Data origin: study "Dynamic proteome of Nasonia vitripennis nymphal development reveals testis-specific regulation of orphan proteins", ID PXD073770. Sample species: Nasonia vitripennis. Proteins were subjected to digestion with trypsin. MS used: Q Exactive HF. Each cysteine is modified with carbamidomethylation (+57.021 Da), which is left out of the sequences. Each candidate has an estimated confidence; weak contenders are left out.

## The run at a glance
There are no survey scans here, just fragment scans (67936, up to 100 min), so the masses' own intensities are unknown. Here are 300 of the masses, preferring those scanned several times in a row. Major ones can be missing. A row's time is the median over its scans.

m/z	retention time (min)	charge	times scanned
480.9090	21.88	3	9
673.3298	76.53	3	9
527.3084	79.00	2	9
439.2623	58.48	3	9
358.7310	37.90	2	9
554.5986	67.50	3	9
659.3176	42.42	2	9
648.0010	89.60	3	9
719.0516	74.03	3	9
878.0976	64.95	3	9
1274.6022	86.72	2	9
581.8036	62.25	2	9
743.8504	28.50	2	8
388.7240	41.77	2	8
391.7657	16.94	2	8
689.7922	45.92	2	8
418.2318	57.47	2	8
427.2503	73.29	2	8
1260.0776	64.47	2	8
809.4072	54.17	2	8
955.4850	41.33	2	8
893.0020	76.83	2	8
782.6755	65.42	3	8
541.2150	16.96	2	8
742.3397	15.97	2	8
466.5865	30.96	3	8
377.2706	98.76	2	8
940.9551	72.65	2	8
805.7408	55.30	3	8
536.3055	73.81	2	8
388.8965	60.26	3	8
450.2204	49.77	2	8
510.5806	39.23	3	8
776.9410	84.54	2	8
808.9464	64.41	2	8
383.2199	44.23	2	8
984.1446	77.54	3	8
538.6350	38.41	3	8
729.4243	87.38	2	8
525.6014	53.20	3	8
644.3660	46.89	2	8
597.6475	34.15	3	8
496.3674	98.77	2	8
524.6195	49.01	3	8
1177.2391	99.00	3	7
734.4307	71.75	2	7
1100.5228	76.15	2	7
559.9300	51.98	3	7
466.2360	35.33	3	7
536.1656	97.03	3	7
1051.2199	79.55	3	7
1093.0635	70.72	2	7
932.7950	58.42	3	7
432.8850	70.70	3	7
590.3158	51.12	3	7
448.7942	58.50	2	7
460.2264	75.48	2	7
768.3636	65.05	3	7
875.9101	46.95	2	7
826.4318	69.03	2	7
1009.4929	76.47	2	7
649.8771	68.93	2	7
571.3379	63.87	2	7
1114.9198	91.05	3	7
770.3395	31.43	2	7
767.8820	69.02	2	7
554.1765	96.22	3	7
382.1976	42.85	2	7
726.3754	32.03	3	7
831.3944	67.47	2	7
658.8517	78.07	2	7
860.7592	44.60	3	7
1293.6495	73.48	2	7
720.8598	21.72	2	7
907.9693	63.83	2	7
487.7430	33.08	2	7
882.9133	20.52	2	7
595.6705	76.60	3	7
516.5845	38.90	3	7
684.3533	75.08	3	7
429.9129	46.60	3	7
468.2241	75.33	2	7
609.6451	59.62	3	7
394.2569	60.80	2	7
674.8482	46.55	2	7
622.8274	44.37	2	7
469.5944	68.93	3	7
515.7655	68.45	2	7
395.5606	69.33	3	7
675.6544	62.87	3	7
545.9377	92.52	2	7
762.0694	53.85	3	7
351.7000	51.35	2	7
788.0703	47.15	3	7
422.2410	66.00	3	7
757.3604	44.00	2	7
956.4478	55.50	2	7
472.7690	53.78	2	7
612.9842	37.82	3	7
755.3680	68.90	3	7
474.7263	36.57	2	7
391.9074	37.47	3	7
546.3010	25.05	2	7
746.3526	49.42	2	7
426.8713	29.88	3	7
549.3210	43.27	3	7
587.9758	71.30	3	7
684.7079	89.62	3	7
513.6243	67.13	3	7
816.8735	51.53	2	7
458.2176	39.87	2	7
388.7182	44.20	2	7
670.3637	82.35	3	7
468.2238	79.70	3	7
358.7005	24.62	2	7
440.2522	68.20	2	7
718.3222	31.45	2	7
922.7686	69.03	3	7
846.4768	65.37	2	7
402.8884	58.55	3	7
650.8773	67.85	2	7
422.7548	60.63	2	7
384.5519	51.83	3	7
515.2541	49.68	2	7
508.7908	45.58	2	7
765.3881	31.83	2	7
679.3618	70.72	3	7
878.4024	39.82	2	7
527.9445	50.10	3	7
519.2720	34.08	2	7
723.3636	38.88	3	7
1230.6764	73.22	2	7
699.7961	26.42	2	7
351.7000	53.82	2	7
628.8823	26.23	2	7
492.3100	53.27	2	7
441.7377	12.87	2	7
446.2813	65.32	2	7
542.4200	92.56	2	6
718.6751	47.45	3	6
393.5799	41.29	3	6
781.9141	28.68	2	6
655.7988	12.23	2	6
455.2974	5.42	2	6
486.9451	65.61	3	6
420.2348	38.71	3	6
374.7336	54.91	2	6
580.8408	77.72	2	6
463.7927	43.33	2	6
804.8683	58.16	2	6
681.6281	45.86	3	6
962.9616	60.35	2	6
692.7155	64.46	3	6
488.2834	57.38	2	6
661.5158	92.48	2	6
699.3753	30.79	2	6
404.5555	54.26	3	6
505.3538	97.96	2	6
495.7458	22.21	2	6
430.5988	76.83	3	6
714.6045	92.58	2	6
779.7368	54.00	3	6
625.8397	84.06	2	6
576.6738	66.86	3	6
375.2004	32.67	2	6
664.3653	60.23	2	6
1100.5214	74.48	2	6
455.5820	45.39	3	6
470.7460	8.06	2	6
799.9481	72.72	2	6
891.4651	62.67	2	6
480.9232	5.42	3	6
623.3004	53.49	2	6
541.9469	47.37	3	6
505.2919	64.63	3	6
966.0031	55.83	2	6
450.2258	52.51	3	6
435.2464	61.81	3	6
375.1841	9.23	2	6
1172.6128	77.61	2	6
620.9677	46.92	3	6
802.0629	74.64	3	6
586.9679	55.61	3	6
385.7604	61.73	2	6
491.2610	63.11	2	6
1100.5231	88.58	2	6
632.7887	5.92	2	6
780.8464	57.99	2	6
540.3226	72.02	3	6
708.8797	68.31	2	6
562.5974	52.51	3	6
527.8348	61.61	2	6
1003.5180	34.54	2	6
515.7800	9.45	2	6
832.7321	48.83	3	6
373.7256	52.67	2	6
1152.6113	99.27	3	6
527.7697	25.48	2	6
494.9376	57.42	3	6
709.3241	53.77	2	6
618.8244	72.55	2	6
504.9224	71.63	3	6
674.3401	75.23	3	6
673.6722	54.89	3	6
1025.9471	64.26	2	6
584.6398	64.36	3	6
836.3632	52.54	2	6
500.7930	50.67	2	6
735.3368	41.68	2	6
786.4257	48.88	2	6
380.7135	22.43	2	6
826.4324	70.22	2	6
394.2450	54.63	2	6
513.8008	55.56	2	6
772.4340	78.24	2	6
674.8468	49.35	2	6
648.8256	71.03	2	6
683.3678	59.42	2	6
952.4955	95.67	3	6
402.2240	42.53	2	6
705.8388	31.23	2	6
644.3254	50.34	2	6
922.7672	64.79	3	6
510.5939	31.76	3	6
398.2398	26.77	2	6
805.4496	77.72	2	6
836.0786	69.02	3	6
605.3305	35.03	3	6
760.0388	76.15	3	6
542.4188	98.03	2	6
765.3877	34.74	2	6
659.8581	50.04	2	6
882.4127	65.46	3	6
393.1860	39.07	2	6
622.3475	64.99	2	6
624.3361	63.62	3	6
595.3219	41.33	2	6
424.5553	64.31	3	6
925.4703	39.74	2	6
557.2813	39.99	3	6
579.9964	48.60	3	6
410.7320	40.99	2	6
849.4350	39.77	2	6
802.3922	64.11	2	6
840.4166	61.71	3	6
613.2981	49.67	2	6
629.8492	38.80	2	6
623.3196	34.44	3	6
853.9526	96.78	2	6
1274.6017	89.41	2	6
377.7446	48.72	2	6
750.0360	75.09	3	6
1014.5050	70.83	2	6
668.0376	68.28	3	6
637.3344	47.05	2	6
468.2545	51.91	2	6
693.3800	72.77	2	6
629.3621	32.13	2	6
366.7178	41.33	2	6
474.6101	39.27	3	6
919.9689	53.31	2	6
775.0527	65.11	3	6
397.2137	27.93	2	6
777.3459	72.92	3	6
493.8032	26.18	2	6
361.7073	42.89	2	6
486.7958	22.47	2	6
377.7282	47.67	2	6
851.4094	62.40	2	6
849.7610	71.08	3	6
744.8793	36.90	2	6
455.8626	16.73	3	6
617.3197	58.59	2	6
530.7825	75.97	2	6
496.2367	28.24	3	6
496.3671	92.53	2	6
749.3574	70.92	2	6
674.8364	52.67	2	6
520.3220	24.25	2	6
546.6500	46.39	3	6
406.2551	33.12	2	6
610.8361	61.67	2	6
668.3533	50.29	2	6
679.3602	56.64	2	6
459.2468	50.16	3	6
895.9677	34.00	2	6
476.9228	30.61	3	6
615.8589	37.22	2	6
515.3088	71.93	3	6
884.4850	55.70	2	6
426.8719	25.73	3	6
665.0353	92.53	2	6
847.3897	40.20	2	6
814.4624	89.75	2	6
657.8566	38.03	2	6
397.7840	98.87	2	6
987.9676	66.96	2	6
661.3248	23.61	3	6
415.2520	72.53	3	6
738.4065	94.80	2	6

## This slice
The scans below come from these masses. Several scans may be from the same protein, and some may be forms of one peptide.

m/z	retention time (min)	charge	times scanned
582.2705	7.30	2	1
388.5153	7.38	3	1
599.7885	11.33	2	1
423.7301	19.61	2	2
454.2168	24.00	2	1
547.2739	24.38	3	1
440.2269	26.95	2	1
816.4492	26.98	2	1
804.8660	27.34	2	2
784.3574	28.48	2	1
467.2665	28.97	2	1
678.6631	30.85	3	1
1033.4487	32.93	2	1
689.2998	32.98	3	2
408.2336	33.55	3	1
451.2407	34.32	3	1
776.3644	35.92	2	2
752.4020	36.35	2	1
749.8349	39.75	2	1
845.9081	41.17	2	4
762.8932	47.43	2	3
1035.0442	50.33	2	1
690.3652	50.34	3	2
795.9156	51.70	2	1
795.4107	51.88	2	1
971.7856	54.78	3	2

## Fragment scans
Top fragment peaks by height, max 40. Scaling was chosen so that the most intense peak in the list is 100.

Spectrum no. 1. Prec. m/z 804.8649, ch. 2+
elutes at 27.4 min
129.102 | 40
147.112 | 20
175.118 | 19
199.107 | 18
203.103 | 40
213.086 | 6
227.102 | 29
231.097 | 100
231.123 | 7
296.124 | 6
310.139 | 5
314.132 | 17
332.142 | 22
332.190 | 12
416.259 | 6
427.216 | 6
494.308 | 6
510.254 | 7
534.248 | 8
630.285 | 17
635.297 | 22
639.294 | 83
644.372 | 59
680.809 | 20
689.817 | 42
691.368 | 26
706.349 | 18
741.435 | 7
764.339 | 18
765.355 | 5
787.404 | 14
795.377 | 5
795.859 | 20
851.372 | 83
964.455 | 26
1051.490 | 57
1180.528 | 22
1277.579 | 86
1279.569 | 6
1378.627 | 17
ID: TETPESISETSDNAK
Probability: 0.99
Alternatives: none in contention
From: Microtubule-associated protein futsch (A0A7M7HGD8)
Marked peaks: 129.10 = y1-H2O, 147.11 = y1, 199.11 = internal TP, 203.10 = a2, 213.09 = b2-H2O, 227.10 = internal PE, 231.10 = b2, 314.13 = b3-H2O, 332.14 = b3, 332.19 = y3, 427.22 = internal PESI, 534.25 = y5, 630.29 = y12-H2O^2, 635.30 = y6, 639.29 = y12^2, 680.81 = y13-H2O^2, 689.82 = y13^2, 764.34 = y7, 795.86 = parent-H2O^2, 851.37 = y8, 964.46 = y9, 1051.49 = y10, 1180.53 = y11, 1277.58 = y12, 1378.63 = y13

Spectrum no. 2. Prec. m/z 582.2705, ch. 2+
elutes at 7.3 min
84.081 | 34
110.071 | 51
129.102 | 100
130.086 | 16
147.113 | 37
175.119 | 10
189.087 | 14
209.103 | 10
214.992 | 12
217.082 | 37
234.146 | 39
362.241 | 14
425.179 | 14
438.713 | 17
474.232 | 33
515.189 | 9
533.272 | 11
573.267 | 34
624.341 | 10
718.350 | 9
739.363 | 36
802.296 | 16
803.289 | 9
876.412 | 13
ID: SEAHDFDKSK
Probability: 0.99
Alternatives: none in contention
From: Microtubule-associated protein futsch (A0A7M7HGD8)
Marked peaks: 84.08 = immonium K-NH3, 110.07 = immonium H, 129.10 = y1-H2O, 130.09 = y1-NH3, 147.11 = y1, 189.09 = a2, 209.10 = internal AH, 217.08 = b2, 234.15 = y2, 362.24 = y3, 425.18 = b4, 438.71 = y7^2, 474.23 = y8^2, 515.19 = internal HDFD, 573.27 = parent-H2O^2, 624.34 = y5, 739.36 = y6, 802.30 = b7, 876.41 = y7

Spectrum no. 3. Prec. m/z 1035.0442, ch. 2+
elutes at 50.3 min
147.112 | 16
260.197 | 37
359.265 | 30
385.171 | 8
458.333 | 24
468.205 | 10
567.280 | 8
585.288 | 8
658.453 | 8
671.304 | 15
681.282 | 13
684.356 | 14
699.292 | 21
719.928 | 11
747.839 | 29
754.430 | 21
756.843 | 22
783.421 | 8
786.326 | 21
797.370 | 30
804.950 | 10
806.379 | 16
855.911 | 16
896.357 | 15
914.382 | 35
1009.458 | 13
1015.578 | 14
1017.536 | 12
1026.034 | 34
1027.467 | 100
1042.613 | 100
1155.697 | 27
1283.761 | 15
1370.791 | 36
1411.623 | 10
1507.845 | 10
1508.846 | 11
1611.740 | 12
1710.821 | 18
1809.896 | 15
ID: TTEETHSQLPTGETVVVLK
Probability: 0.99
Alternatives: none in contention
From: Microtubule-associated protein futsch (A0A7M7HGD8)
Marked peaks: 147.11 = y1, 260.20 = y2, 359.27 = y3, 385.17 = internal PTGE, 458.33 = y4, 585.29 = internal PTGETV, 658.45 = y6, 681.28 = b6-H2O, 699.29 = b6, 747.84 = b14-H2O^2, 754.43 = y14^2, 756.84 = b14^2, 786.33 = b7, 797.37 = b15-H2O^2, 804.95 = y15^2, 806.38 = b15^2, 855.91 = b16^2, 914.38 = b8, 1009.46 = b9-H2O, 1026.03 = parent-H2O^2, 1027.47 = b9, 1042.61 = y10, 1155.70 = y11, 1283.76 = y12, 1370.79 = y13, 1411.62 = b13, 1507.85 = y14, 1508.85 = y14+i, 1611.74 = b15, 1710.82 = b16, 1809.90 = b17

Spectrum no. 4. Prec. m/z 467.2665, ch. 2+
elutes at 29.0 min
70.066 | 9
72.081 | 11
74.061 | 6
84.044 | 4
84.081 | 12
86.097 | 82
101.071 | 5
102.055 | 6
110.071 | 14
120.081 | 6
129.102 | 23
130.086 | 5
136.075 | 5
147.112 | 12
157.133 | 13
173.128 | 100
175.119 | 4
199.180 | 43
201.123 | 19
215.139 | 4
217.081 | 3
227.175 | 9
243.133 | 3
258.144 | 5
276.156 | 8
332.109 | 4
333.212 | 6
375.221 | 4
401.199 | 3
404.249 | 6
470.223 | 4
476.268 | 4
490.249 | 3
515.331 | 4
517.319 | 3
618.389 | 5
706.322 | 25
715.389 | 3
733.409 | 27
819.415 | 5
ID: TVDTIASVK
Probability: 0.99
Alternatives: none in contention
From: Microtubule-associated protein futsch (A0A7M7HGD8)
Marked peaks: 72.08 = immonium V, 74.06 = a1, 84.08 = immonium K-NH3, 86.10 = immonium L/I, 129.10 = y1-H2O, 130.09 = y1-NH3, 147.11 = y1, 173.13 = a2, 201.12 = b2, 215.14 = internal TI, 217.08 = internal DT, 258.14 = internal ASV, 333.21 = y3, 404.25 = y4, 733.41 = y7

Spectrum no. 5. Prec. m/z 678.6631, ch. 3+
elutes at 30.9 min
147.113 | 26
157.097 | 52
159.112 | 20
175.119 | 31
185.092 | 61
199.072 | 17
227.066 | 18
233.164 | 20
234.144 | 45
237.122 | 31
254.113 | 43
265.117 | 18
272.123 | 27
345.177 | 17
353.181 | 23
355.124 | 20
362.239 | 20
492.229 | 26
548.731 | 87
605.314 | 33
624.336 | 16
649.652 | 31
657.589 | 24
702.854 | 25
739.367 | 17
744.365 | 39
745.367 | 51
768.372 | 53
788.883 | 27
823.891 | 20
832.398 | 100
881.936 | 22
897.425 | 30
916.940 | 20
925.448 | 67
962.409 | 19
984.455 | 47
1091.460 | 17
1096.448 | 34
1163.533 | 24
Relative to scan 2, this peptide measures about 870.44 Da heavier. The peaks in common include that scan's y1, y2, y3, y5 and y6.
ID: SPSVSGDLKSEAHDFDKSK
Probability: 0.99
Alternatives: none in contention
From: Microtubule-associated protein futsch (A0A7M7HGD8)
Marked peaks: 147.11 = y1, 157.10 = a2, 185.09 = b2, 234.14 = y2, 254.11 = b3-H2O, 272.12 = b3, 345.18 = internal KSE, 353.18 = b4-H2O, 362.24 = y3, 624.34 = y5, 649.65 = y18^3, 702.85 = y12^2, 739.37 = y6, 788.88 = y14^2, 823.89 = y15-NH3^2, 832.40 = y15^2, 881.94 = y16^2, 916.94 = y17-NH3^2, 925.45 = y17^2, 1163.53 = y10

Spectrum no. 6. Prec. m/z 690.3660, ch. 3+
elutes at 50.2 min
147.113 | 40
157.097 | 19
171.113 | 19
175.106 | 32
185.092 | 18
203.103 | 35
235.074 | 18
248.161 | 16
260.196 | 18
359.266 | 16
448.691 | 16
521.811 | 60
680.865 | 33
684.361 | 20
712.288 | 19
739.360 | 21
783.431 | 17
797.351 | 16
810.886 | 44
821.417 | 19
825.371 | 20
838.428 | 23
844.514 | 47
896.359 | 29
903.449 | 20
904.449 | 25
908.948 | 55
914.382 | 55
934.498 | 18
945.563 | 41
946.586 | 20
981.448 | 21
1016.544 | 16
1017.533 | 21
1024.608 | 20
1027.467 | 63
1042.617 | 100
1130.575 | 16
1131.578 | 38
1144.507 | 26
Same neutral mass as scan 3, at another charge and at about the same time. Recurring here: scan 3's b8, b9, y1, y2, y3 and y10.
ID: TTEETHSQLPTGETVVVLK
Probability: 0.90
Alternatives: none in contention
From: Microtubule-associated protein futsch (A0A7M7HGD8)
Marked peaks: 147.11 = y1, 175.11 = a2, 185.09 = b2-H2O, 203.10 = b2, 260.20 = y2, 359.27 = y3, 448.69 = b8-H2O^2, 521.81 = y10^2, 684.36 = parent-H2O^3, 844.51 = y8, 914.38 = b8, 945.56 = y9, 1024.61 = y10-H2O, 1027.47 = b9, 1042.62 = y10

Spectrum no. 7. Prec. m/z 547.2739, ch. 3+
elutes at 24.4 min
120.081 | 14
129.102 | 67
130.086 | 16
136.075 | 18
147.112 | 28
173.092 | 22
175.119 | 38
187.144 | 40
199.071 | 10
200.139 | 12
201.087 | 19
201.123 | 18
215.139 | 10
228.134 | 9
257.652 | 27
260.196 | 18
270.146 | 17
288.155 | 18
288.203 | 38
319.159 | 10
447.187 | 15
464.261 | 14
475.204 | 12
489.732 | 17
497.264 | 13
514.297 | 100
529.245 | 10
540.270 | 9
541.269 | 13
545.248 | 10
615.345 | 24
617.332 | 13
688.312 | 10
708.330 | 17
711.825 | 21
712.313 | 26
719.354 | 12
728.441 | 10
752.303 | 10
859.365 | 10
ID: EDSAHKQDLTPEIR selected as M+1
Probability: 0.80
Alternatives: none in contention
From: Microtubule-associated protein futsch (A0A7M7HGD8), if the peptide is right
Marked peaks: 175.12 = y1, 257.65 = y4^2, 288.20 = y2, 447.19 = b8-H2O^2, 514.30 = y4, 541.27 = parent-NH3^3, 615.35 = y5

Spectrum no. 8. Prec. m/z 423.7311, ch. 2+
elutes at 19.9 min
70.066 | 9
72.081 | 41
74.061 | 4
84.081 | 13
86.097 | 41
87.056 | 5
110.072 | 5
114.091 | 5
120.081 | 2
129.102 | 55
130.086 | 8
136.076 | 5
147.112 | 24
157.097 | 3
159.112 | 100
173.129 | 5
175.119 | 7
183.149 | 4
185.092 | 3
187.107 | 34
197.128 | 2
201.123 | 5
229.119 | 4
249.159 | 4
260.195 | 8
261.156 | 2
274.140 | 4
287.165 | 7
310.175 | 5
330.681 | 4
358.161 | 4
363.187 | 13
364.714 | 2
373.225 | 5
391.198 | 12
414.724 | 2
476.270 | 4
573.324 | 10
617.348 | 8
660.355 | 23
ID: SVSPISEK
Probability: 0.99
Alternatives: none in contention
From: Microtubule-associated protein futsch (A0A7M7HGD8)
Marked peaks: 70.07 = immonium P, 72.08 = immonium V, 84.08 = immonium K-NH3, 86.10 = immonium L/I, 129.10 = y1-H2O, 130.09 = y1-NH3, 147.11 = y1, 157.10 = internal SP-CO, 159.11 = a2, 173.13 = internal IS-CO, 185.09 = internal SP, 187.11 = b2, 201.12 = internal IS, 274.14 = b3, 287.17 = y5^2, 330.68 = y6^2, 363.19 = y3, 414.72 = parent-H2O^2, 476.27 = y4, 573.32 = y5, 660.36 = y6

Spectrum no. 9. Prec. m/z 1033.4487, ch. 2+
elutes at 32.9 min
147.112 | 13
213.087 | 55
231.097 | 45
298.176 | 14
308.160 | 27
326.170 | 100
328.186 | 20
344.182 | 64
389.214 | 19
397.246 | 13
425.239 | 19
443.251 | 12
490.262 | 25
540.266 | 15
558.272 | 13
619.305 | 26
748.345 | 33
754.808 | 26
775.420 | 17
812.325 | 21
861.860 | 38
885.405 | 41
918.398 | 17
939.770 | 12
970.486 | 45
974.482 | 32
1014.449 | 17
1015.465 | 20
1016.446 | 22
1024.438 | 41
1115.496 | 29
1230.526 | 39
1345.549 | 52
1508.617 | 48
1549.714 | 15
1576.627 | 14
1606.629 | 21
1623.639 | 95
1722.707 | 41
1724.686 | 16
ID: ETIVDYDDTEHEETNQK
Probability: 0.99
Alternatives: none in contention
From: Microtubule-associated protein futsch (A0A7M7HGD8)
Marked peaks: 147.11 = y1, 213.09 = b2-H2O, 231.10 = b2, 326.17 = b3-H2O, 328.19 = internal IVD, 344.18 = b3, 389.21 = y3, 425.24 = b4-H2O, 443.25 = b4, 490.26 = y4, 540.27 = b5-H2O, 558.27 = b5, 619.31 = y5, 748.35 = y6, 754.81 = y12^2, 812.33 = y13^2, 861.86 = y14^2, 885.41 = y7, 918.40 = y15^2, 1014.45 = y8, 1024.44 = parent-H2O^2, 1115.50 = y9, 1230.53 = y10, 1345.55 = y11, 1508.62 = y12, 1576.63 = b13, 1623.64 = y13, 1722.71 = y14

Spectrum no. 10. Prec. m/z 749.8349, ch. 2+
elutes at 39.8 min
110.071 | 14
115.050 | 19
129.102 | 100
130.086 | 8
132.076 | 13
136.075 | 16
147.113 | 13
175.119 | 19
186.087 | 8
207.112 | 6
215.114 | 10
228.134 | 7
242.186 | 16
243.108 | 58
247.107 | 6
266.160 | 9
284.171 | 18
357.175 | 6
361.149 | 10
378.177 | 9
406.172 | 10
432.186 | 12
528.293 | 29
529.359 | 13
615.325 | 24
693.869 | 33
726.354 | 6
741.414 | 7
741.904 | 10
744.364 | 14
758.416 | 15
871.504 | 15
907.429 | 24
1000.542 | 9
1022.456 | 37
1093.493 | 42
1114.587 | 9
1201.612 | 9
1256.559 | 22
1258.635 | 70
ID: GGQYADYESPFHK
Probability: 0.99
Alternatives: none in contention
From: Microtubule-associated protein futsch (A0A7M7HGD8)
Marked peaks: 110.07 = immonium H, 115.05 = b2, 129.10 = y1-H2O, 130.09 = y1-NH3, 136.08 = immonium Y, 147.11 = y1, 186.09 = internal GQ, 215.11 = a3, 243.11 = b3, 266.16 = y2-H2O, 284.17 = y2, 378.18 = a4, 406.17 = b4, 528.29 = y4, 615.33 = y5, 726.35 = y6-H2O, 744.36 = y6, 907.43 = y7, 1022.46 = y8, 1093.49 = y9, 1256.56 = y10

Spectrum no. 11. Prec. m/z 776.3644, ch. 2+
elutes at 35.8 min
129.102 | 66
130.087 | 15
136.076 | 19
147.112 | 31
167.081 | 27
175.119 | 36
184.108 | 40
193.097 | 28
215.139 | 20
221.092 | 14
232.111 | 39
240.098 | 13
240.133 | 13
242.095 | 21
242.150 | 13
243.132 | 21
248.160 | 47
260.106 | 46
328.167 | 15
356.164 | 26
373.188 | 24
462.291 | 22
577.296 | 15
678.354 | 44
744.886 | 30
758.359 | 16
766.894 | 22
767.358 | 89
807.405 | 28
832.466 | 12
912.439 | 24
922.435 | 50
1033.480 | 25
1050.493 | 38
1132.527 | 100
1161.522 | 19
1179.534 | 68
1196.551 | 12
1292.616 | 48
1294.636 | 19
ID: QMIEQDESETITK
Probability: 0.99
Alternatives: none in contention
From: Microtubule-associated protein futsch (A0A7M7HGD8)
Marked peaks: 129.10 = y1-H2O, 130.09 = y1-NH3, 147.11 = y1, 215.14 = internal TI, 232.11 = a2, 242.10 = b2-H2O, 243.13 = internal IE, 248.16 = y2, 260.11 = b2, 356.16 = b3-NH3, 373.19 = b3, 462.29 = y4, 767.36 = parent-H2O^2, 807.41 = y7, 922.44 = y8, 1050.49 = y9, 1161.52 = y10-H2O, 1179.53 = y10, 1292.62 = y11

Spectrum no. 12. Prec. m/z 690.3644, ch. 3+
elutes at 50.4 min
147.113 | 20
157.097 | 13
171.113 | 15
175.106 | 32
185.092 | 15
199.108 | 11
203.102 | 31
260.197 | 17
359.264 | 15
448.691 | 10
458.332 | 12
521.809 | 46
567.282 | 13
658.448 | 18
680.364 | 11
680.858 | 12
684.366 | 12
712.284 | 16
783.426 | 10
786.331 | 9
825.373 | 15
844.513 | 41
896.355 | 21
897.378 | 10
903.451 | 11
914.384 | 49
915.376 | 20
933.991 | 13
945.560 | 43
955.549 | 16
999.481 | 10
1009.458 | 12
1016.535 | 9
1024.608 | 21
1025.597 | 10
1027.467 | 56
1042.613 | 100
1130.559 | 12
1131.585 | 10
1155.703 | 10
Same neutral mass as scan 3, at another charge and at about the same time. Shared peaks include scan 3's b9, y1, y2, y3, y4, y6, y10 and y11.
ID: TTEETHSQLPTGETVVVLK
Probability: 0.99
Alternatives: none in contention
From: Microtubule-associated protein futsch (A0A7M7HGD8)
Marked peaks: 147.11 = y1, 171.11 = internal PT-CO, 175.11 = a2, 185.09 = b2-H2O, 199.11 = internal PT, 203.10 = b2, 260.20 = y2, 359.26 = y3, 448.69 = b8-H2O^2, 458.33 = y4, 521.81 = y10^2, 658.45 = y6, 786.33 = b7, 844.51 = y8, 914.38 = b8, 933.99 = y17^2, 945.56 = y9, 1009.46 = b9-H2O, 1024.61 = y10-H2O, 1027.47 = b9, 1042.61 = y10, 1155.70 = y11

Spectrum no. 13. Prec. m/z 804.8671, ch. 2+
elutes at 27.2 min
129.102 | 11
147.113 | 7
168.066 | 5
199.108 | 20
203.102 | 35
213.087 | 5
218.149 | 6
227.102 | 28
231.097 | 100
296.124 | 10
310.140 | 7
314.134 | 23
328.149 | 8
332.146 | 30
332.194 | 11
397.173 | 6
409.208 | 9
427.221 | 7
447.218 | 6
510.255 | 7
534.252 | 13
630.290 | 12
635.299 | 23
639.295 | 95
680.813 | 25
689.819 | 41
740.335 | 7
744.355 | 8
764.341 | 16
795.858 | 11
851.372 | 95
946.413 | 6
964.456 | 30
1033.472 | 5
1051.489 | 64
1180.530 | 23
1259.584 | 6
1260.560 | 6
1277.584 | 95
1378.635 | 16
The same precursor as scan 1 and at about the same time. Shared peaks include scan 1's y8, y9, y10, y11, y12, y12^2, y13 and y13^2.
ID: TETPESISETSDNAK
Probability: 0.99
Alternatives: none in contention
From: Microtubule-associated protein futsch (A0A7M7HGD8)
Marked peaks: 129.10 = y1-H2O, 147.11 = y1, 199.11 = internal TP, 203.10 = a2, 213.09 = b2-H2O, 218.15 = y2, 227.10 = internal PE, 231.10 = b2, 310.14 = internal ETP-H2O, 314.13 = b3-H2O, 328.15 = internal ETP, 332.15 = b3, 332.19 = y3, 427.22 = internal PESI, 447.22 = y4, 534.25 = y5, 630.29 = y12-H2O^2, 635.30 = y6, 639.30 = y12^2, 680.81 = y13-H2O^2, 689.82 = y13^2, 764.34 = y7, 795.86 = parent-H2O^2, 851.37 = y8, 964.46 = y9, 1033.47 = y10-H2O, 1051.49 = y10, 1180.53 = y11, 1259.58 = y12-H2O, 1260.56 = y12-NH3, 1277.58 = y12, 1378.64 = y13

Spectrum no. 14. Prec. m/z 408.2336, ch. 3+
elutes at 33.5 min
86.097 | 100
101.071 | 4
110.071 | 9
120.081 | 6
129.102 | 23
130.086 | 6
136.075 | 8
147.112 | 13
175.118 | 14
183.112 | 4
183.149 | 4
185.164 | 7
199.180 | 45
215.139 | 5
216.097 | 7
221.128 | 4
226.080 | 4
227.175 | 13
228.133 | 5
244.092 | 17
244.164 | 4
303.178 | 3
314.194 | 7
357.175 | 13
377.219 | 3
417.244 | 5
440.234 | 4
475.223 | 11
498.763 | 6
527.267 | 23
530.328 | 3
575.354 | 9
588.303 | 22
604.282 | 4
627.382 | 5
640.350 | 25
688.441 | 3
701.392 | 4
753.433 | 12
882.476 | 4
ID: IINEIISHQR
Probability: 0.99
Alternatives: none in contention
From: Microtubule-associated protein futsch (A0A7M7HGD8)
Marked peaks: 86.10 = immonium L/I, 101.07 = immonium Q, 110.07 = immonium H, 175.12 = y1, 199.18 = a2, 216.10 = internal NE-CO, 226.08 = internal NE-H2O, 227.18 = b2, 228.13 = internal IN, 244.09 = internal NE, 303.18 = y2, 357.18 = internal INE, 377.22 = y6^2, 440.23 = y3, 498.76 = y8^2, 527.27 = y4, 640.35 = y5, 753.43 = y6, 882.48 = y7

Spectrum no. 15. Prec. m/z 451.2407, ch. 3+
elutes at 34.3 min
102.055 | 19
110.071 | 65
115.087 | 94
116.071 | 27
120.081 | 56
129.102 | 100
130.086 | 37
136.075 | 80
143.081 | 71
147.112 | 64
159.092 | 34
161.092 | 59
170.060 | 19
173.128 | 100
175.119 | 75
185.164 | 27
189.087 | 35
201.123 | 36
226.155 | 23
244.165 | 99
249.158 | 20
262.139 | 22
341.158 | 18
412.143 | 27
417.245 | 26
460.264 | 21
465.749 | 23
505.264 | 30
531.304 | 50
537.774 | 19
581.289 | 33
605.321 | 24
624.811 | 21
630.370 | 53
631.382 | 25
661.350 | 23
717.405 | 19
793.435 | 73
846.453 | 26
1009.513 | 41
ID: AASLYEDKIVDK
Probability: 0.99
Alternatives: none in contention
From: Microtubule-associated protein futsch (A0A7M7HGD8)
Marked peaks: 102.06 = immonium E, 115.09 = a2, 129.10 = y1-H2O, 130.09 = y1-NH3, 136.08 = immonium Y, 143.08 = b2, 147.11 = y1, 262.14 = y2, 505.26 = y8^2, 605.32 = y10^2, 717.41 = y6, 846.45 = y7, 1009.51 = y8
Likely also present: TSSSGHYVAWVR, 3+, precursor 450.56. Ions: 175.12 = y1, 189.09 = b2, 460.26 = y3, 531.30 = y4, 630.37 = y5, 793.44 = y6

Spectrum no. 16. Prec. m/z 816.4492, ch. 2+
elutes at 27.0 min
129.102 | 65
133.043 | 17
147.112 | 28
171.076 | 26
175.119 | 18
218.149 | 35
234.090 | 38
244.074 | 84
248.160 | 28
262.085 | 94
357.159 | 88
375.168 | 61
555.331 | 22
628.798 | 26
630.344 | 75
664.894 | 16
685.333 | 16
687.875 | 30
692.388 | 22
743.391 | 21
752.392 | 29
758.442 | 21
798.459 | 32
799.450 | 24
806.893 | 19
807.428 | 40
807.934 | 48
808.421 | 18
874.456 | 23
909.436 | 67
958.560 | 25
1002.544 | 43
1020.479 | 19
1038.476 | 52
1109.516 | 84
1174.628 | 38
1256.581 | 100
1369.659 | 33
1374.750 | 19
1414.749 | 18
ID: KESLSESLKPSVEAK
Probability: 0.99
Alternatives: none in contention
From: Microtubule-associated protein futsch (A0A7M7HGD8)
Marked peaks: 129.10 = y1-H2O, 147.11 = y1, 218.15 = y2, 630.34 = y6, 687.88 = y13^2, 743.39 = b14^2, 752.39 = y14^2, 758.44 = y7, 807.43 = parent-H2O^2, 807.93 = parent-NH3^2, 874.46 = b8, 958.56 = y9, 1002.54 = b9, 1174.63 = y11, 1374.75 = y13, 1414.75 = b13
Likely also present: CTIFAEGCHGHLTK, 2+, precursor 815.88. Ions: 248.16 = y2, 262.09 = b2, 375.17 = b3, 909.44 = y8, 1038.48 = y9, 1109.52 = y10, 1256.58 = y11, 1369.66 = y12

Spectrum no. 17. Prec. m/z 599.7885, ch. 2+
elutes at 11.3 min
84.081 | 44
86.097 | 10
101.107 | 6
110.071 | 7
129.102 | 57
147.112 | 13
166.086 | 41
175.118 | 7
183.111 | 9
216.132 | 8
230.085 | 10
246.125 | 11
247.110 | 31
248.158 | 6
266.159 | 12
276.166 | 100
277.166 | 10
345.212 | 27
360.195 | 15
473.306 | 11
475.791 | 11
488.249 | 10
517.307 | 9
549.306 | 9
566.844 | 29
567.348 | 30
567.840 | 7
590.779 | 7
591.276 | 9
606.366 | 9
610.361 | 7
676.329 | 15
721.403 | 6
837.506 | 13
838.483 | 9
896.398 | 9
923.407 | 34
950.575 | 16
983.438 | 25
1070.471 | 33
ID: KSSGYSTPDTR
Probability: 0.99
Alternatives: none in contention
From: Microtubule-associated protein futsch (A0A7M7HGD8)
Marked peaks: 84.08 = immonium K-NH3, 101.11 = a1, 175.12 = y1, 216.13 = b2, 276.17 = y2, 360.20 = b4, 488.25 = y4, 590.78 = parent-H2O^2, 591.28 = parent-NH3^2, 676.33 = y6, 896.40 = y8, 923.41 = b9, 983.44 = y9, 1070.47 = y10
Likely also present: VM(ox)IVQHKPTK, 2+, precursor 598.84. Ions: 147.11 = y1, 247.11 = b2, 248.16 = y2, 345.21 = y3, 473.31 = y4, 610.36 = y5, 950.58 = y8

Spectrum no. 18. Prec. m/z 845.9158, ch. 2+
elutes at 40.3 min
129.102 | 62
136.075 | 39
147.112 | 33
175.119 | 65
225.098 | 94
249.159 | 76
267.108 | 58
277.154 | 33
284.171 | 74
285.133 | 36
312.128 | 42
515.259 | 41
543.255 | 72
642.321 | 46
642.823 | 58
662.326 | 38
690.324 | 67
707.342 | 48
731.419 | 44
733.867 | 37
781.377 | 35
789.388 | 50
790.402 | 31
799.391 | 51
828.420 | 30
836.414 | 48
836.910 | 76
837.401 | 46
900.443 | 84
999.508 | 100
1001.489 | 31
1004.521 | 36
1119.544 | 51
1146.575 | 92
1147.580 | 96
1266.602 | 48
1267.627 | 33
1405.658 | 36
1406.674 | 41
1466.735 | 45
ID: SHSLFDTGDKTPMVR
Probability: 0.99
Alternatives: none in contention
From: Microtubule-associated protein futsch (A0A7M7HGD8)
Marked peaks: 175.12 = y1, 225.10 = b2, 312.13 = b3, 731.42 = y6, 733.87 = y13^2, 836.91 = parent-H2O^2, 837.40 = parent-NH3^2, 1004.52 = y9, 1119.54 = y10, 1266.60 = y11, 1466.74 = y13
Likely also present: YIEHFVTGSLEEHK, 2+, precursor 844.92. Ions: 147.11 = y1, 277.15 = b2, 284.17 = y2, 543.26 = b4, 690.32 = b5, 789.39 = b6, 799.39 = y7, 900.44 = y8, 999.51 = y9, 1146.58 = y10, 1147.58 = b10, 1405.66 = b12

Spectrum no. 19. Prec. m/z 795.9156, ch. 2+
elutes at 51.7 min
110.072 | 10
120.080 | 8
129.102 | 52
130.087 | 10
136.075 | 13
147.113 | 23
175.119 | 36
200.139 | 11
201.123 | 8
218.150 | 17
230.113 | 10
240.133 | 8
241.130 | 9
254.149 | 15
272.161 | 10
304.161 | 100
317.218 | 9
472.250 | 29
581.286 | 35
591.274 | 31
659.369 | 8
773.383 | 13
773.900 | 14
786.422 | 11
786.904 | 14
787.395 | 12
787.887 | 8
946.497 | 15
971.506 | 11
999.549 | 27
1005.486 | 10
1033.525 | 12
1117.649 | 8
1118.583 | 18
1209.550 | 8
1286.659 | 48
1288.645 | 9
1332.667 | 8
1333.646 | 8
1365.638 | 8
ID: TRVDISVLDTADER selected as M+1
Probability: 0.90
Alternatives: none in contention
From: Microtubule-associated protein futsch (A0A7M7HGD8)
Marked peaks: 175.12 = y1, 201.12 = internal IS, 241.13 = b2-NH3, 304.16 = y2, 472.25 = b4, 591.27 = y5, 786.90 = parent-NH3^2, 999.55 = b9, 1005.49 = y9, 1286.66 = b12, 1332.67 = y12

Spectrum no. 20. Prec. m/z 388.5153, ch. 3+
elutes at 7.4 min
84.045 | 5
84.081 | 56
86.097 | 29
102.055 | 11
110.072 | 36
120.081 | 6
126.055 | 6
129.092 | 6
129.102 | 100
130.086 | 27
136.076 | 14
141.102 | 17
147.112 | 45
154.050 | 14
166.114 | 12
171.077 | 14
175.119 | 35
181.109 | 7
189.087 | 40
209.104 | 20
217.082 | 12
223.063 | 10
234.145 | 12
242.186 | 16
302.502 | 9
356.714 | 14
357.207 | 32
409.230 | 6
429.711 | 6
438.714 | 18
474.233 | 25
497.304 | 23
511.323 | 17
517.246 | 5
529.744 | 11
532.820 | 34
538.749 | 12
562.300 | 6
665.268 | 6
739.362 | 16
Same neutral mass as scan 2, at another charge and at about the same time. Recurring here: scan 2's b2, y1, y2, y6, y7^2 and y8^2.
ID: SEAHDFDKSK
Probability: 0.99
Alternatives: none in contention
From: Microtubule-associated protein futsch (A0A7M7HGD8)
Marked peaks: 84.05 = immonium E-H2O, 84.08 = immonium K-NH3, 102.06 = immonium E, 110.07 = immonium H, 120.08 = immonium F, 129.10 = y1-H2O, 130.09 = y1-NH3, 147.11 = y1, 189.09 = a2, 217.08 = b2, 234.15 = y2, 429.71 = y7-H2O^2, 438.71 = y7^2, 474.23 = y8^2, 529.74 = y9-H2O^2, 538.75 = y9^2, 739.36 = y6

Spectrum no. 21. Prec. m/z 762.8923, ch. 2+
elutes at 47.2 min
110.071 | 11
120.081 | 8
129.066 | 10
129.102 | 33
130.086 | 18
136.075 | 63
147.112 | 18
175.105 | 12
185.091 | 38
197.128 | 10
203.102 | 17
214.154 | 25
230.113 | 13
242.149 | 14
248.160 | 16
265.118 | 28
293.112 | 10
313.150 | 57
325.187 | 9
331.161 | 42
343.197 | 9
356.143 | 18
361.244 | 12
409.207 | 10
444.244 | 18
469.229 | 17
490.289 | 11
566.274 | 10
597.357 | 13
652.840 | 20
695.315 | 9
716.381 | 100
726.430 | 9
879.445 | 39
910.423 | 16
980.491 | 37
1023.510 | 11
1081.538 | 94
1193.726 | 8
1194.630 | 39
ID: TTQITTYPEEITK
Probability: 0.99
Alternatives: none in contention
From: Microtubule-associated protein futsch (A0A7M7HGD8)
Marked peaks: 129.10 = y1-H2O, 130.09 = y1-NH3, 136.08 = immonium Y, 147.11 = y1, 175.11 = a2, 185.09 = b2-H2O, 203.10 = b2, 214.15 = internal QI-CO, 230.11 = internal TQ, 242.15 = internal QI, 248.16 = y2, 265.12 = internal TY, 313.15 = b3-H2O, 325.19 = internal TQI-H2O, 331.16 = b3, 343.20 = internal TQI, 356.14 = internal PEE, 361.24 = y3, 444.24 = b4, 469.23 = internal PEEI, 490.29 = y4, 652.84 = y11-H2O^2, 716.38 = y6, 879.45 = y7, 980.49 = y8, 1081.54 = y9, 1194.63 = y10

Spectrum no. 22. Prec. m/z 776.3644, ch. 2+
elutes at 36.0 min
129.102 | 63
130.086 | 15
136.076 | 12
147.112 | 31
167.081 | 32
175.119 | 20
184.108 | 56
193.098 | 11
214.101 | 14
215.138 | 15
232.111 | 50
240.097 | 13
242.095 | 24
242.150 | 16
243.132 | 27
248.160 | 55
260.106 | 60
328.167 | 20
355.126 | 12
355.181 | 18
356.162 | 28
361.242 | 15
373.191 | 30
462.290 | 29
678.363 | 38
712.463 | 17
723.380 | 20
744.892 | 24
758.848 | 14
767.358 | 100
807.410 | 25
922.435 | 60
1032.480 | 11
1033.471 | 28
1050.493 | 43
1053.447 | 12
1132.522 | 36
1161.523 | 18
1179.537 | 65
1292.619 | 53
Same precursor as scan 11 and at about the same time. Recurring here: that scan's y1, y2, y4, y7, y8, y9, y10 and y11.
ID: QMIEQDESETITK
Probability: 0.99
Alternatives: none in contention
From: Microtubule-associated protein futsch (A0A7M7HGD8)
Marked peaks: 129.10 = y1-H2O, 130.09 = y1-NH3, 147.11 = y1, 215.14 = internal TI, 232.11 = a2, 242.10 = b2-H2O, 243.13 = internal IE, 248.16 = y2, 260.11 = b2, 355.18 = b3-H2O, 356.16 = b3-NH3, 361.24 = y3, 373.19 = b3, 462.29 = y4, 678.36 = y6, 767.36 = parent-H2O^2, 807.41 = y7, 922.44 = y8, 1032.48 = y9-H2O, 1033.47 = y9-NH3, 1050.49 = y9, 1161.52 = y10-H2O, 1179.54 = y10, 1292.62 = y11

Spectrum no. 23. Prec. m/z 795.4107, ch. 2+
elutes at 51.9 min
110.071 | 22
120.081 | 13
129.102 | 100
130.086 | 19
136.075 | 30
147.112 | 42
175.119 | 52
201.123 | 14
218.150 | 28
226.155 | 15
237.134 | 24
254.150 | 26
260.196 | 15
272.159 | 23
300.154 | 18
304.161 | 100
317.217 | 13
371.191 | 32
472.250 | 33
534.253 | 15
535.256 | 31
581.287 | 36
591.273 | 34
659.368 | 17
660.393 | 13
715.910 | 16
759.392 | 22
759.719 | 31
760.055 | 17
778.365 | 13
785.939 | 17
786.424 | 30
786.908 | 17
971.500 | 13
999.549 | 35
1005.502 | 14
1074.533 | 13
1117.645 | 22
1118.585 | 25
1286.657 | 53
ID: TRVDISVLDTADER
Probability: 0.90
Alternatives: none in contention
From: Microtubule-associated protein futsch (A0A7M7HGD8)
Marked peaks: 175.12 = y1, 304.16 = y2, 472.25 = b4, 591.27 = y5, 786.91 = parent-NH3^2, 999.55 = b9, 1005.50 = y9, 1118.59 = y10, 1286.66 = b12
Likely also present: ASLAETDKITLEVAK, 2+, precursor 794.94. Ions: 147.11 = y1, 218.15 = y2, 272.16 = b3, 317.22 = y3, 660.39 = y6, 1117.65 = y10

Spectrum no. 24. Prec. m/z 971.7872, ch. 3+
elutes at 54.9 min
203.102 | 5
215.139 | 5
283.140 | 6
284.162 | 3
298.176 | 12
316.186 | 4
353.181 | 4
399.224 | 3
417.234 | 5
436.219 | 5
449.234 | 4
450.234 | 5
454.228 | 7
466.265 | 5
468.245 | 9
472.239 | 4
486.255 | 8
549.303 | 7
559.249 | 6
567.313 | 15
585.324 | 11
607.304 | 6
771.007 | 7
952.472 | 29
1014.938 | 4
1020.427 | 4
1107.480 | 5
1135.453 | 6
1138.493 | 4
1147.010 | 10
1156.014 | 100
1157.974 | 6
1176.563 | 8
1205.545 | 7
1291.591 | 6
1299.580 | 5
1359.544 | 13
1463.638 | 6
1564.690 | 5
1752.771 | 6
ID: TTITSVPGQFESTTGDDSHPTFSASQSK
Probability: 0.99
Alternatives: none in contention
From: Microtubule-associated protein futsch (A0A7M7HGD8)
Marked peaks: 203.10 = b2, 215.14 = internal TI, 283.14 = internal PGQ, 284.16 = internal SVP, 298.18 = b3-H2O, 316.19 = b3, 399.22 = b4-H2O, 417.23 = b4, 449.23 = y4, 486.26 = b5-H2O, 559.25 = internal PGQFE, 585.32 = b6-H2O, 607.30 = y6, 952.47 = y9, 1014.94 = y19^2, 1107.48 = y21^2, 1147.01 = y22-H2O^2, 1156.01 = y22^2, 1176.56 = y11, 1205.55 = y23^2, 1291.59 = y12, 1299.58 = y25^2, 1463.64 = y14, 1564.69 = y15, 1752.77 = y17

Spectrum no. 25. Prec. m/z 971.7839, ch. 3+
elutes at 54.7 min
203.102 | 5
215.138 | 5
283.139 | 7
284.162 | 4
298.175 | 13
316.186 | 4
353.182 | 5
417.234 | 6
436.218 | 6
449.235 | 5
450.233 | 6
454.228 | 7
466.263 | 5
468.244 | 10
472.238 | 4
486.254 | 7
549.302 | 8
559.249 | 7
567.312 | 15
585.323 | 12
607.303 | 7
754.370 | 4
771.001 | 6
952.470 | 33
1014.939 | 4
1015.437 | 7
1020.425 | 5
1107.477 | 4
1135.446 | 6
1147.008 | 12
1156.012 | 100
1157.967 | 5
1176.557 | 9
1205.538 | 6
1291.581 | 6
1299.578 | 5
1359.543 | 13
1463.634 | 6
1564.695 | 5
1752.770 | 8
The same precursor as scan 24 and at about the same time. Recurring here: scan 24's y14, y15, y17, y19^2, y21^2, y22^2, y23^2 and y25^2.
ID: TTITSVPGQFESTTGDDSHPTFSASQSK
Probability: 0.99
Alternatives: none in contention
From: Microtubule-associated protein futsch (A0A7M7HGD8)
Marked peaks: 203.10 = b2, 215.14 = internal TI, 283.14 = internal PGQ, 298.18 = b3-H2O, 316.19 = b3, 417.23 = b4, 449.24 = y4, 486.25 = b5-H2O, 559.25 = internal PGQFE, 585.32 = b6-H2O, 607.30 = y6, 754.37 = y7, 952.47 = y9, 1014.94 = y19^2, 1015.44 = y19^2+i, 1107.48 = y21^2, 1147.01 = y22-H2O^2, 1156.01 = y22^2, 1176.56 = y11, 1205.54 = y23^2, 1291.58 = y12, 1299.58 = y25^2, 1463.63 = y14, 1564.70 = y15, 1752.77 = y17

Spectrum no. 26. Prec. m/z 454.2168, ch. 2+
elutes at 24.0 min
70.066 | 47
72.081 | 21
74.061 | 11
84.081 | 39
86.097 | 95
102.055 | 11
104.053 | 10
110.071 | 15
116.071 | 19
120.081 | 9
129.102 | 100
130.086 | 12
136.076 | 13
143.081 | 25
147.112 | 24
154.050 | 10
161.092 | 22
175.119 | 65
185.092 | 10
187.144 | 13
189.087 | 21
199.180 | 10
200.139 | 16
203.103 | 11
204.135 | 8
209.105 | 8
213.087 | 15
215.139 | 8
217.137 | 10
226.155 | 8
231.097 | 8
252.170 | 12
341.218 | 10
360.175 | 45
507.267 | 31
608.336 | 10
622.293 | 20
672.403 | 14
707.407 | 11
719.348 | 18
ID: STPDFGQR
Probability: 0.99
Alternatives: none in contention
From: Microtubule-associated protein futsch (A0A7M7HGD8)
Marked peaks: 70.07 = immonium P, 74.06 = immonium T, 120.08 = immonium F, 161.09 = a2, 175.12 = y1, 189.09 = b2, 360.18 = y6^2, 507.27 = y4, 622.29 = y5, 719.35 = y6

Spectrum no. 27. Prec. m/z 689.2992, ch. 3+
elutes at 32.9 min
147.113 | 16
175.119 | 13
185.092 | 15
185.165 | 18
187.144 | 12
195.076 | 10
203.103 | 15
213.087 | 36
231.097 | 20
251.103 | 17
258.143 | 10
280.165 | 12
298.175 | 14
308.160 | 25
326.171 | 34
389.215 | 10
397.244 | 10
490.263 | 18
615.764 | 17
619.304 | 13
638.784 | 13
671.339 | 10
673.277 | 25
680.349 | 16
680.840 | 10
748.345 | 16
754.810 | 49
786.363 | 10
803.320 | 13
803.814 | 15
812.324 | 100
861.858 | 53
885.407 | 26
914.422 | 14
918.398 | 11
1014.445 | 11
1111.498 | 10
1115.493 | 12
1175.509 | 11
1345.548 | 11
Same neutral mass as scan 9, in a different charge state and at about the same time. Recurring here: that scan's y7, y8, y9, y11, y12^2, y13^2, y14^2 and y15^2.
ID: ETIVDYDDTEHEETNQK
Probability: 0.99
Alternatives: none in contention
From: Microtubule-associated protein futsch (A0A7M7HGD8)
Marked peaks: 147.11 = y1, 203.10 = a2, 213.09 = b2-H2O, 231.10 = b2, 258.14 = y2-NH3, 326.17 = b3-H2O, 389.22 = y3, 490.26 = y4, 615.76 = y10^2, 619.30 = y5, 673.28 = y11^2, 748.35 = y6, 754.81 = y12^2, 803.32 = y13-H2O^2, 803.81 = y13-NH3^2, 812.32 = y13^2, 861.86 = y14^2, 885.41 = y7, 918.40 = y15^2, 1014.45 = y8, 1115.49 = y9, 1345.55 = y11

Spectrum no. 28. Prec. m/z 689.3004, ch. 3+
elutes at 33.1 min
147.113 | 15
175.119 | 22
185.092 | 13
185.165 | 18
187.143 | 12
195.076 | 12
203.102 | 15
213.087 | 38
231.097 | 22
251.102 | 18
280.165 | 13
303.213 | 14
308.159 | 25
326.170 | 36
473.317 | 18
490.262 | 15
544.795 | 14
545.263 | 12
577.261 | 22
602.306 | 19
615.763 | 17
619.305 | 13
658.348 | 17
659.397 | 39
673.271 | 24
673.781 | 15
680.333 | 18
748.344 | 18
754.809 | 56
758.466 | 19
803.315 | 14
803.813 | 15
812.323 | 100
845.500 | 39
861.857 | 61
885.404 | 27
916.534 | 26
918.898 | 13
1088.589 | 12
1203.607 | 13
Same neutral mass as scan 9, in a different charge state and at about the same time. The peaks in common include that scan's y1, y4, y5, y6, y7, y12^2, y13^2 and y14^2.
ID: ETIVDYDDTEHEETNQK
Probability: 0.99
Alternatives: none in contention
From: Microtubule-associated protein futsch (A0A7M7HGD8)
Marked peaks: 147.11 = y1, 203.10 = a2, 213.09 = b2-H2O, 231.10 = b2, 326.17 = b3-H2O, 490.26 = y4, 615.76 = y10^2, 619.31 = y5, 673.27 = y11^2, 748.34 = y6, 754.81 = y12^2, 803.32 = y13-H2O^2, 803.81 = y13-NH3^2, 812.32 = y13^2, 861.86 = y14^2, 885.40 = y7
Likely also present: SSDGDASVWAVKR, 2+, precursor 689.34. Ions: 175.12 = y1, 303.21 = y2, 473.32 = y4, 659.40 = y5, 758.47 = y6, 845.50 = y7, 916.53 = y8, 1088.59 = y10, 1203.61 = y11

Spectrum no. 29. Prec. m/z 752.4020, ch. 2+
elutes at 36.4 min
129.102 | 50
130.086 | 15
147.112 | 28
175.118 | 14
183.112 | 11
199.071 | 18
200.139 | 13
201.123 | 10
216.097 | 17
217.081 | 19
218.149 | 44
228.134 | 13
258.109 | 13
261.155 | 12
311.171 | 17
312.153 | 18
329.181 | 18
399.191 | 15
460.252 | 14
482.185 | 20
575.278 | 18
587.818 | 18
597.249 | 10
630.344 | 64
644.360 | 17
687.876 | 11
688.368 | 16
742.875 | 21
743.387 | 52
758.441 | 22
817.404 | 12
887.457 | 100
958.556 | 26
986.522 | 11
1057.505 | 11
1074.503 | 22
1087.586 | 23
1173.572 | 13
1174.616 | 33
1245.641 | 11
Compared with scan 16, the neutral mass is about 128.09 Da lighter. Recurring here: scan 16's y1, y2, y6, y7, y9 and y13^2.
ID: ESLSESLKPSVEAK
Probability: 0.99
Alternatives: none in contention
From: Microtubule-associated protein futsch (A0A7M7HGD8)
Marked peaks: 129.10 = y1-H2O, 130.09 = y1-NH3, 147.11 = y1, 199.07 = b2-H2O, 200.14 = y2-H2O, 201.12 = y2-NH3, 217.08 = b2, 218.15 = y2, 312.15 = b3-H2O, 329.18 = y3-H2O, 399.19 = b4-H2O, 587.82 = y11^2, 630.34 = y6, 644.36 = y12^2, 687.88 = y13^2, 743.39 = parent-H2O^2, 758.44 = y7, 958.56 = y9
Likely also present: ISQVEQEIDAQNK, 2+, precursor 751.38. Ions: 261.16 = y2, 460.25 = y4, 575.28 = y5, 817.40 = y7, 1074.50 = y9, 1173.57 = y10

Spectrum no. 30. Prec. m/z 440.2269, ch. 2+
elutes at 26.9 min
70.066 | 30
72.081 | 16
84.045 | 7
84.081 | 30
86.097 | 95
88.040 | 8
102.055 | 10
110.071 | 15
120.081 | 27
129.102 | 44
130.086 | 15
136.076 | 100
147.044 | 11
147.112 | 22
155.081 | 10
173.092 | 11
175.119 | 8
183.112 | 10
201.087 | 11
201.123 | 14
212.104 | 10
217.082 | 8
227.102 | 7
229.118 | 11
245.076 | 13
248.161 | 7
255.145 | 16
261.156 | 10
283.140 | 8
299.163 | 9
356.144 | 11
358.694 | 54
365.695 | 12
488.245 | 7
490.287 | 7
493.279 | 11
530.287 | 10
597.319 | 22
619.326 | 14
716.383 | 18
ID: YPEELTK
Probability: 0.50
Alternatives: YPEEITK (0.50)
From: Microtubule-associated protein futsch (A0A7M7HGD8)
Marked peaks under the best match: 70.07 = immonium P, 84.05 = immonium E-H2O, 84.08 = immonium K-NH3, 86.10 = immonium L/I, 102.06 = immonium E, 129.10 = y1-H2O, 130.09 = y1-NH3, 136.08 = immonium Y, 147.11 = y1, 227.10 = internal PE, 248.16 = y2, 356.14 = internal PEE, 358.69 = y6^2, 490.29 = y4, 619.33 = y5, 716.38 = y6

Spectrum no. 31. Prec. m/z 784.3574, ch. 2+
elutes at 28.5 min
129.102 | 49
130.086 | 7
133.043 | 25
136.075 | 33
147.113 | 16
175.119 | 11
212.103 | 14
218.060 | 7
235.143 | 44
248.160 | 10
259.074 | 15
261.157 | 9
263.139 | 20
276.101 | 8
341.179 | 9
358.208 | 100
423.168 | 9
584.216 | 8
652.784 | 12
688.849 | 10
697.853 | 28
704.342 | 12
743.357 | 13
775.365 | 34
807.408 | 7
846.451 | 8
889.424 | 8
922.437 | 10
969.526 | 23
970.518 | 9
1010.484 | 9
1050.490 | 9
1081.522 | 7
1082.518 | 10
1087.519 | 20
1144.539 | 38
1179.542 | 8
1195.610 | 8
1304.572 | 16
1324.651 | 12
Compared with scan 11, this peptide measures about 15.99 Da heavier. The peaks in common include scan 11's y1, y2, y7, y8, y9 and y10.
ID: QM(ox)IEQDESETITK
Probability: 0.90
Alternatives: none in contention
From: Microtubule-associated protein futsch (A0A7M7HGD8)
Marked peaks: 129.10 = y1-H2O, 130.09 = y1-NH3, 147.11 = y1, 212.10 = b2-CH4SO, 248.16 = y2, 259.07 = b2-NH3, 276.10 = b2, 807.41 = y7, 922.44 = y8, 1050.49 = y9, 1179.54 = y10
Likely also present: VYCGPTNACSVPNK, 2+, precursor 783.86. Ions: 261.16 = y2, 263.14 = b2, 358.21 = y3, 423.17 = b3, 704.34 = y6, 1087.52 = y10, 1144.54 = y11, 1304.57 = y12

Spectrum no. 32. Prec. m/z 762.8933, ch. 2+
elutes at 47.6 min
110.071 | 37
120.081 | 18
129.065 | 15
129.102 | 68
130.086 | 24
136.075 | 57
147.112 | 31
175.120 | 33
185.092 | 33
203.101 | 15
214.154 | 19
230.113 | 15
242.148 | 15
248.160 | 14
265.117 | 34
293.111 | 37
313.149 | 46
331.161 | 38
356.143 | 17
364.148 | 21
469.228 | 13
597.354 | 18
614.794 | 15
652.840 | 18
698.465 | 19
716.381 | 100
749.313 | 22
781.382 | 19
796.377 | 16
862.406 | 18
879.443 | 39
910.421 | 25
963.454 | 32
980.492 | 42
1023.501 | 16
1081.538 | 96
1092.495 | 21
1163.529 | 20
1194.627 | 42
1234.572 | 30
Same precursor as scan 21 and at about the same time. Shared peaks include scan 21's b3, y1, y2, y6, y7, y8, y9 and y10.
ID: TTQITTYPEEITK
Probability: 0.99
Alternatives: none in contention
From: Microtubule-associated protein futsch (A0A7M7HGD8)
Marked peaks: 129.10 = y1-H2O, 130.09 = y1-NH3, 136.08 = immonium Y, 147.11 = y1, 185.09 = b2-H2O, 203.10 = b2, 214.15 = internal QI-CO, 230.11 = internal TQ, 242.15 = internal QI, 248.16 = y2, 265.12 = internal TY, 313.15 = b3-H2O, 331.16 = b3, 356.14 = internal PEE, 469.23 = internal PEEI, 652.84 = y11-H2O^2, 716.38 = y6, 879.44 = y7, 980.49 = y8, 1081.54 = y9, 1194.63 = y10
Likely also present: YEAAETLDDCAIR, 2+, precursor 763.84. Ions: 175.12 = y1, 293.11 = b2, 364.15 = b3, 862.41 = y7, 963.45 = y8, 1092.50 = y9, 1163.53 = y10, 1234.57 = y11

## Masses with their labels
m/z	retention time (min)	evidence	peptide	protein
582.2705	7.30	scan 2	SEAHDFDKSK	Microtubule-associated protein futsch (A0A7M7HGD8)
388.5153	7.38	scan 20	SEAHDFDKSK	Microtubule-associated protein futsch (A0A7M7HGD8)
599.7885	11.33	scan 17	KSSGYSTPDTR	Microtubule-associated protein futsch (A0A7M7HGD8)
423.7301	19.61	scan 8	SVSPISEK	Microtubule-associated protein futsch (A0A7M7HGD8)
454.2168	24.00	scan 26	STPDFGQR	Microtubule-associated protein futsch (A0A7M7HGD8)
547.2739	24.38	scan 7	EDSAHKQDLTPEIR selected as M+1 (uncertain)	Microtubule-associated protein futsch (A0A7M7HGD8), if the peptide is right
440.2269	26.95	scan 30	YPEELTK (I or L uncertain)	Microtubule-associated protein futsch (A0A7M7HGD8)
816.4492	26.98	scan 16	KESLSESLKPSVEAK	Microtubule-associated protein futsch (A0A7M7HGD8)
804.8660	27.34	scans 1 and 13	TETPESISETSDNAK	Microtubule-associated protein futsch (A0A7M7HGD8)
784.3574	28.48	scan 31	QM(ox)IEQDESETITK	Microtubule-associated protein futsch (A0A7M7HGD8)
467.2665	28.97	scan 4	TVDTIASVK	Microtubule-associated protein futsch (A0A7M7HGD8)
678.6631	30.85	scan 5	SPSVSGDLKSEAHDFDKSK	Microtubule-associated protein futsch (A0A7M7HGD8)
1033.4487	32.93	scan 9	ETIVDYDDTEHEETNQK	Microtubule-associated protein futsch (A0A7M7HGD8)
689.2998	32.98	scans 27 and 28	ETIVDYDDTEHEETNQK	Microtubule-associated protein futsch (A0A7M7HGD8)
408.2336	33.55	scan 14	IINEIISHQR	Microtubule-associated protein futsch (A0A7M7HGD8)
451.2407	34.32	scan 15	AASLYEDKIVDK	Microtubule-associated protein futsch (A0A7M7HGD8)
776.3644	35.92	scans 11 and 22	QMIEQDESETITK	Microtubule-associated protein futsch (A0A7M7HGD8)
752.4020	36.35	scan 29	ESLSESLKPSVEAK	Microtubule-associated protein futsch (A0A7M7HGD8)
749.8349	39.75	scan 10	GGQYADYESPFHK	Microtubule-associated protein futsch (A0A7M7HGD8)
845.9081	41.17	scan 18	SHSLFDTGDKTPMVR	Microtubule-associated protein futsch (A0A7M7HGD8)
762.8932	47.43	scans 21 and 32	TTQITTYPEEITK	Microtubule-associated protein futsch (A0A7M7HGD8)
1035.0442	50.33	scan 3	TTEETHSQLPTGETVVVLK	Microtubule-associated protein futsch (A0A7M7HGD8)
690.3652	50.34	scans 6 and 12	TTEETHSQLPTGETVVVLK	Microtubule-associated protein futsch (A0A7M7HGD8)
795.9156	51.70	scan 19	TRVDISVLDTADER selected as M+1	Microtubule-associated protein futsch (A0A7M7HGD8)
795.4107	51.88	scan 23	TRVDISVLDTADER	Microtubule-associated protein futsch (A0A7M7HGD8)
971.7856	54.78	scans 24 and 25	TTITSVPGQFESTTGDDSHPTFSASQSK	Microtubule-associated protein futsch (A0A7M7HGD8)

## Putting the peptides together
- Scans 1, 2, 3, 4, 5, 6, 8, 9, 10, 11, 12, 13, 14, 15, 16, 17, 18, 19, 20, 21, 22, 23, 24, 25, 26, 27, 28, 29, 30, 31 and 32: 20 peptides of Microtubule-associated protein futsch (A0A7M7HGD8). These scans cover residues 4096-4136, 4157-4171, 4174-4185, 4279-4288, 4292-4308, 4335-4343, 4401-4415, 4533-4543, 4552-4564, 4585-4635, 4646-4677 and 4697-4709 of its 5421 residues. Scan 7 may belong here too.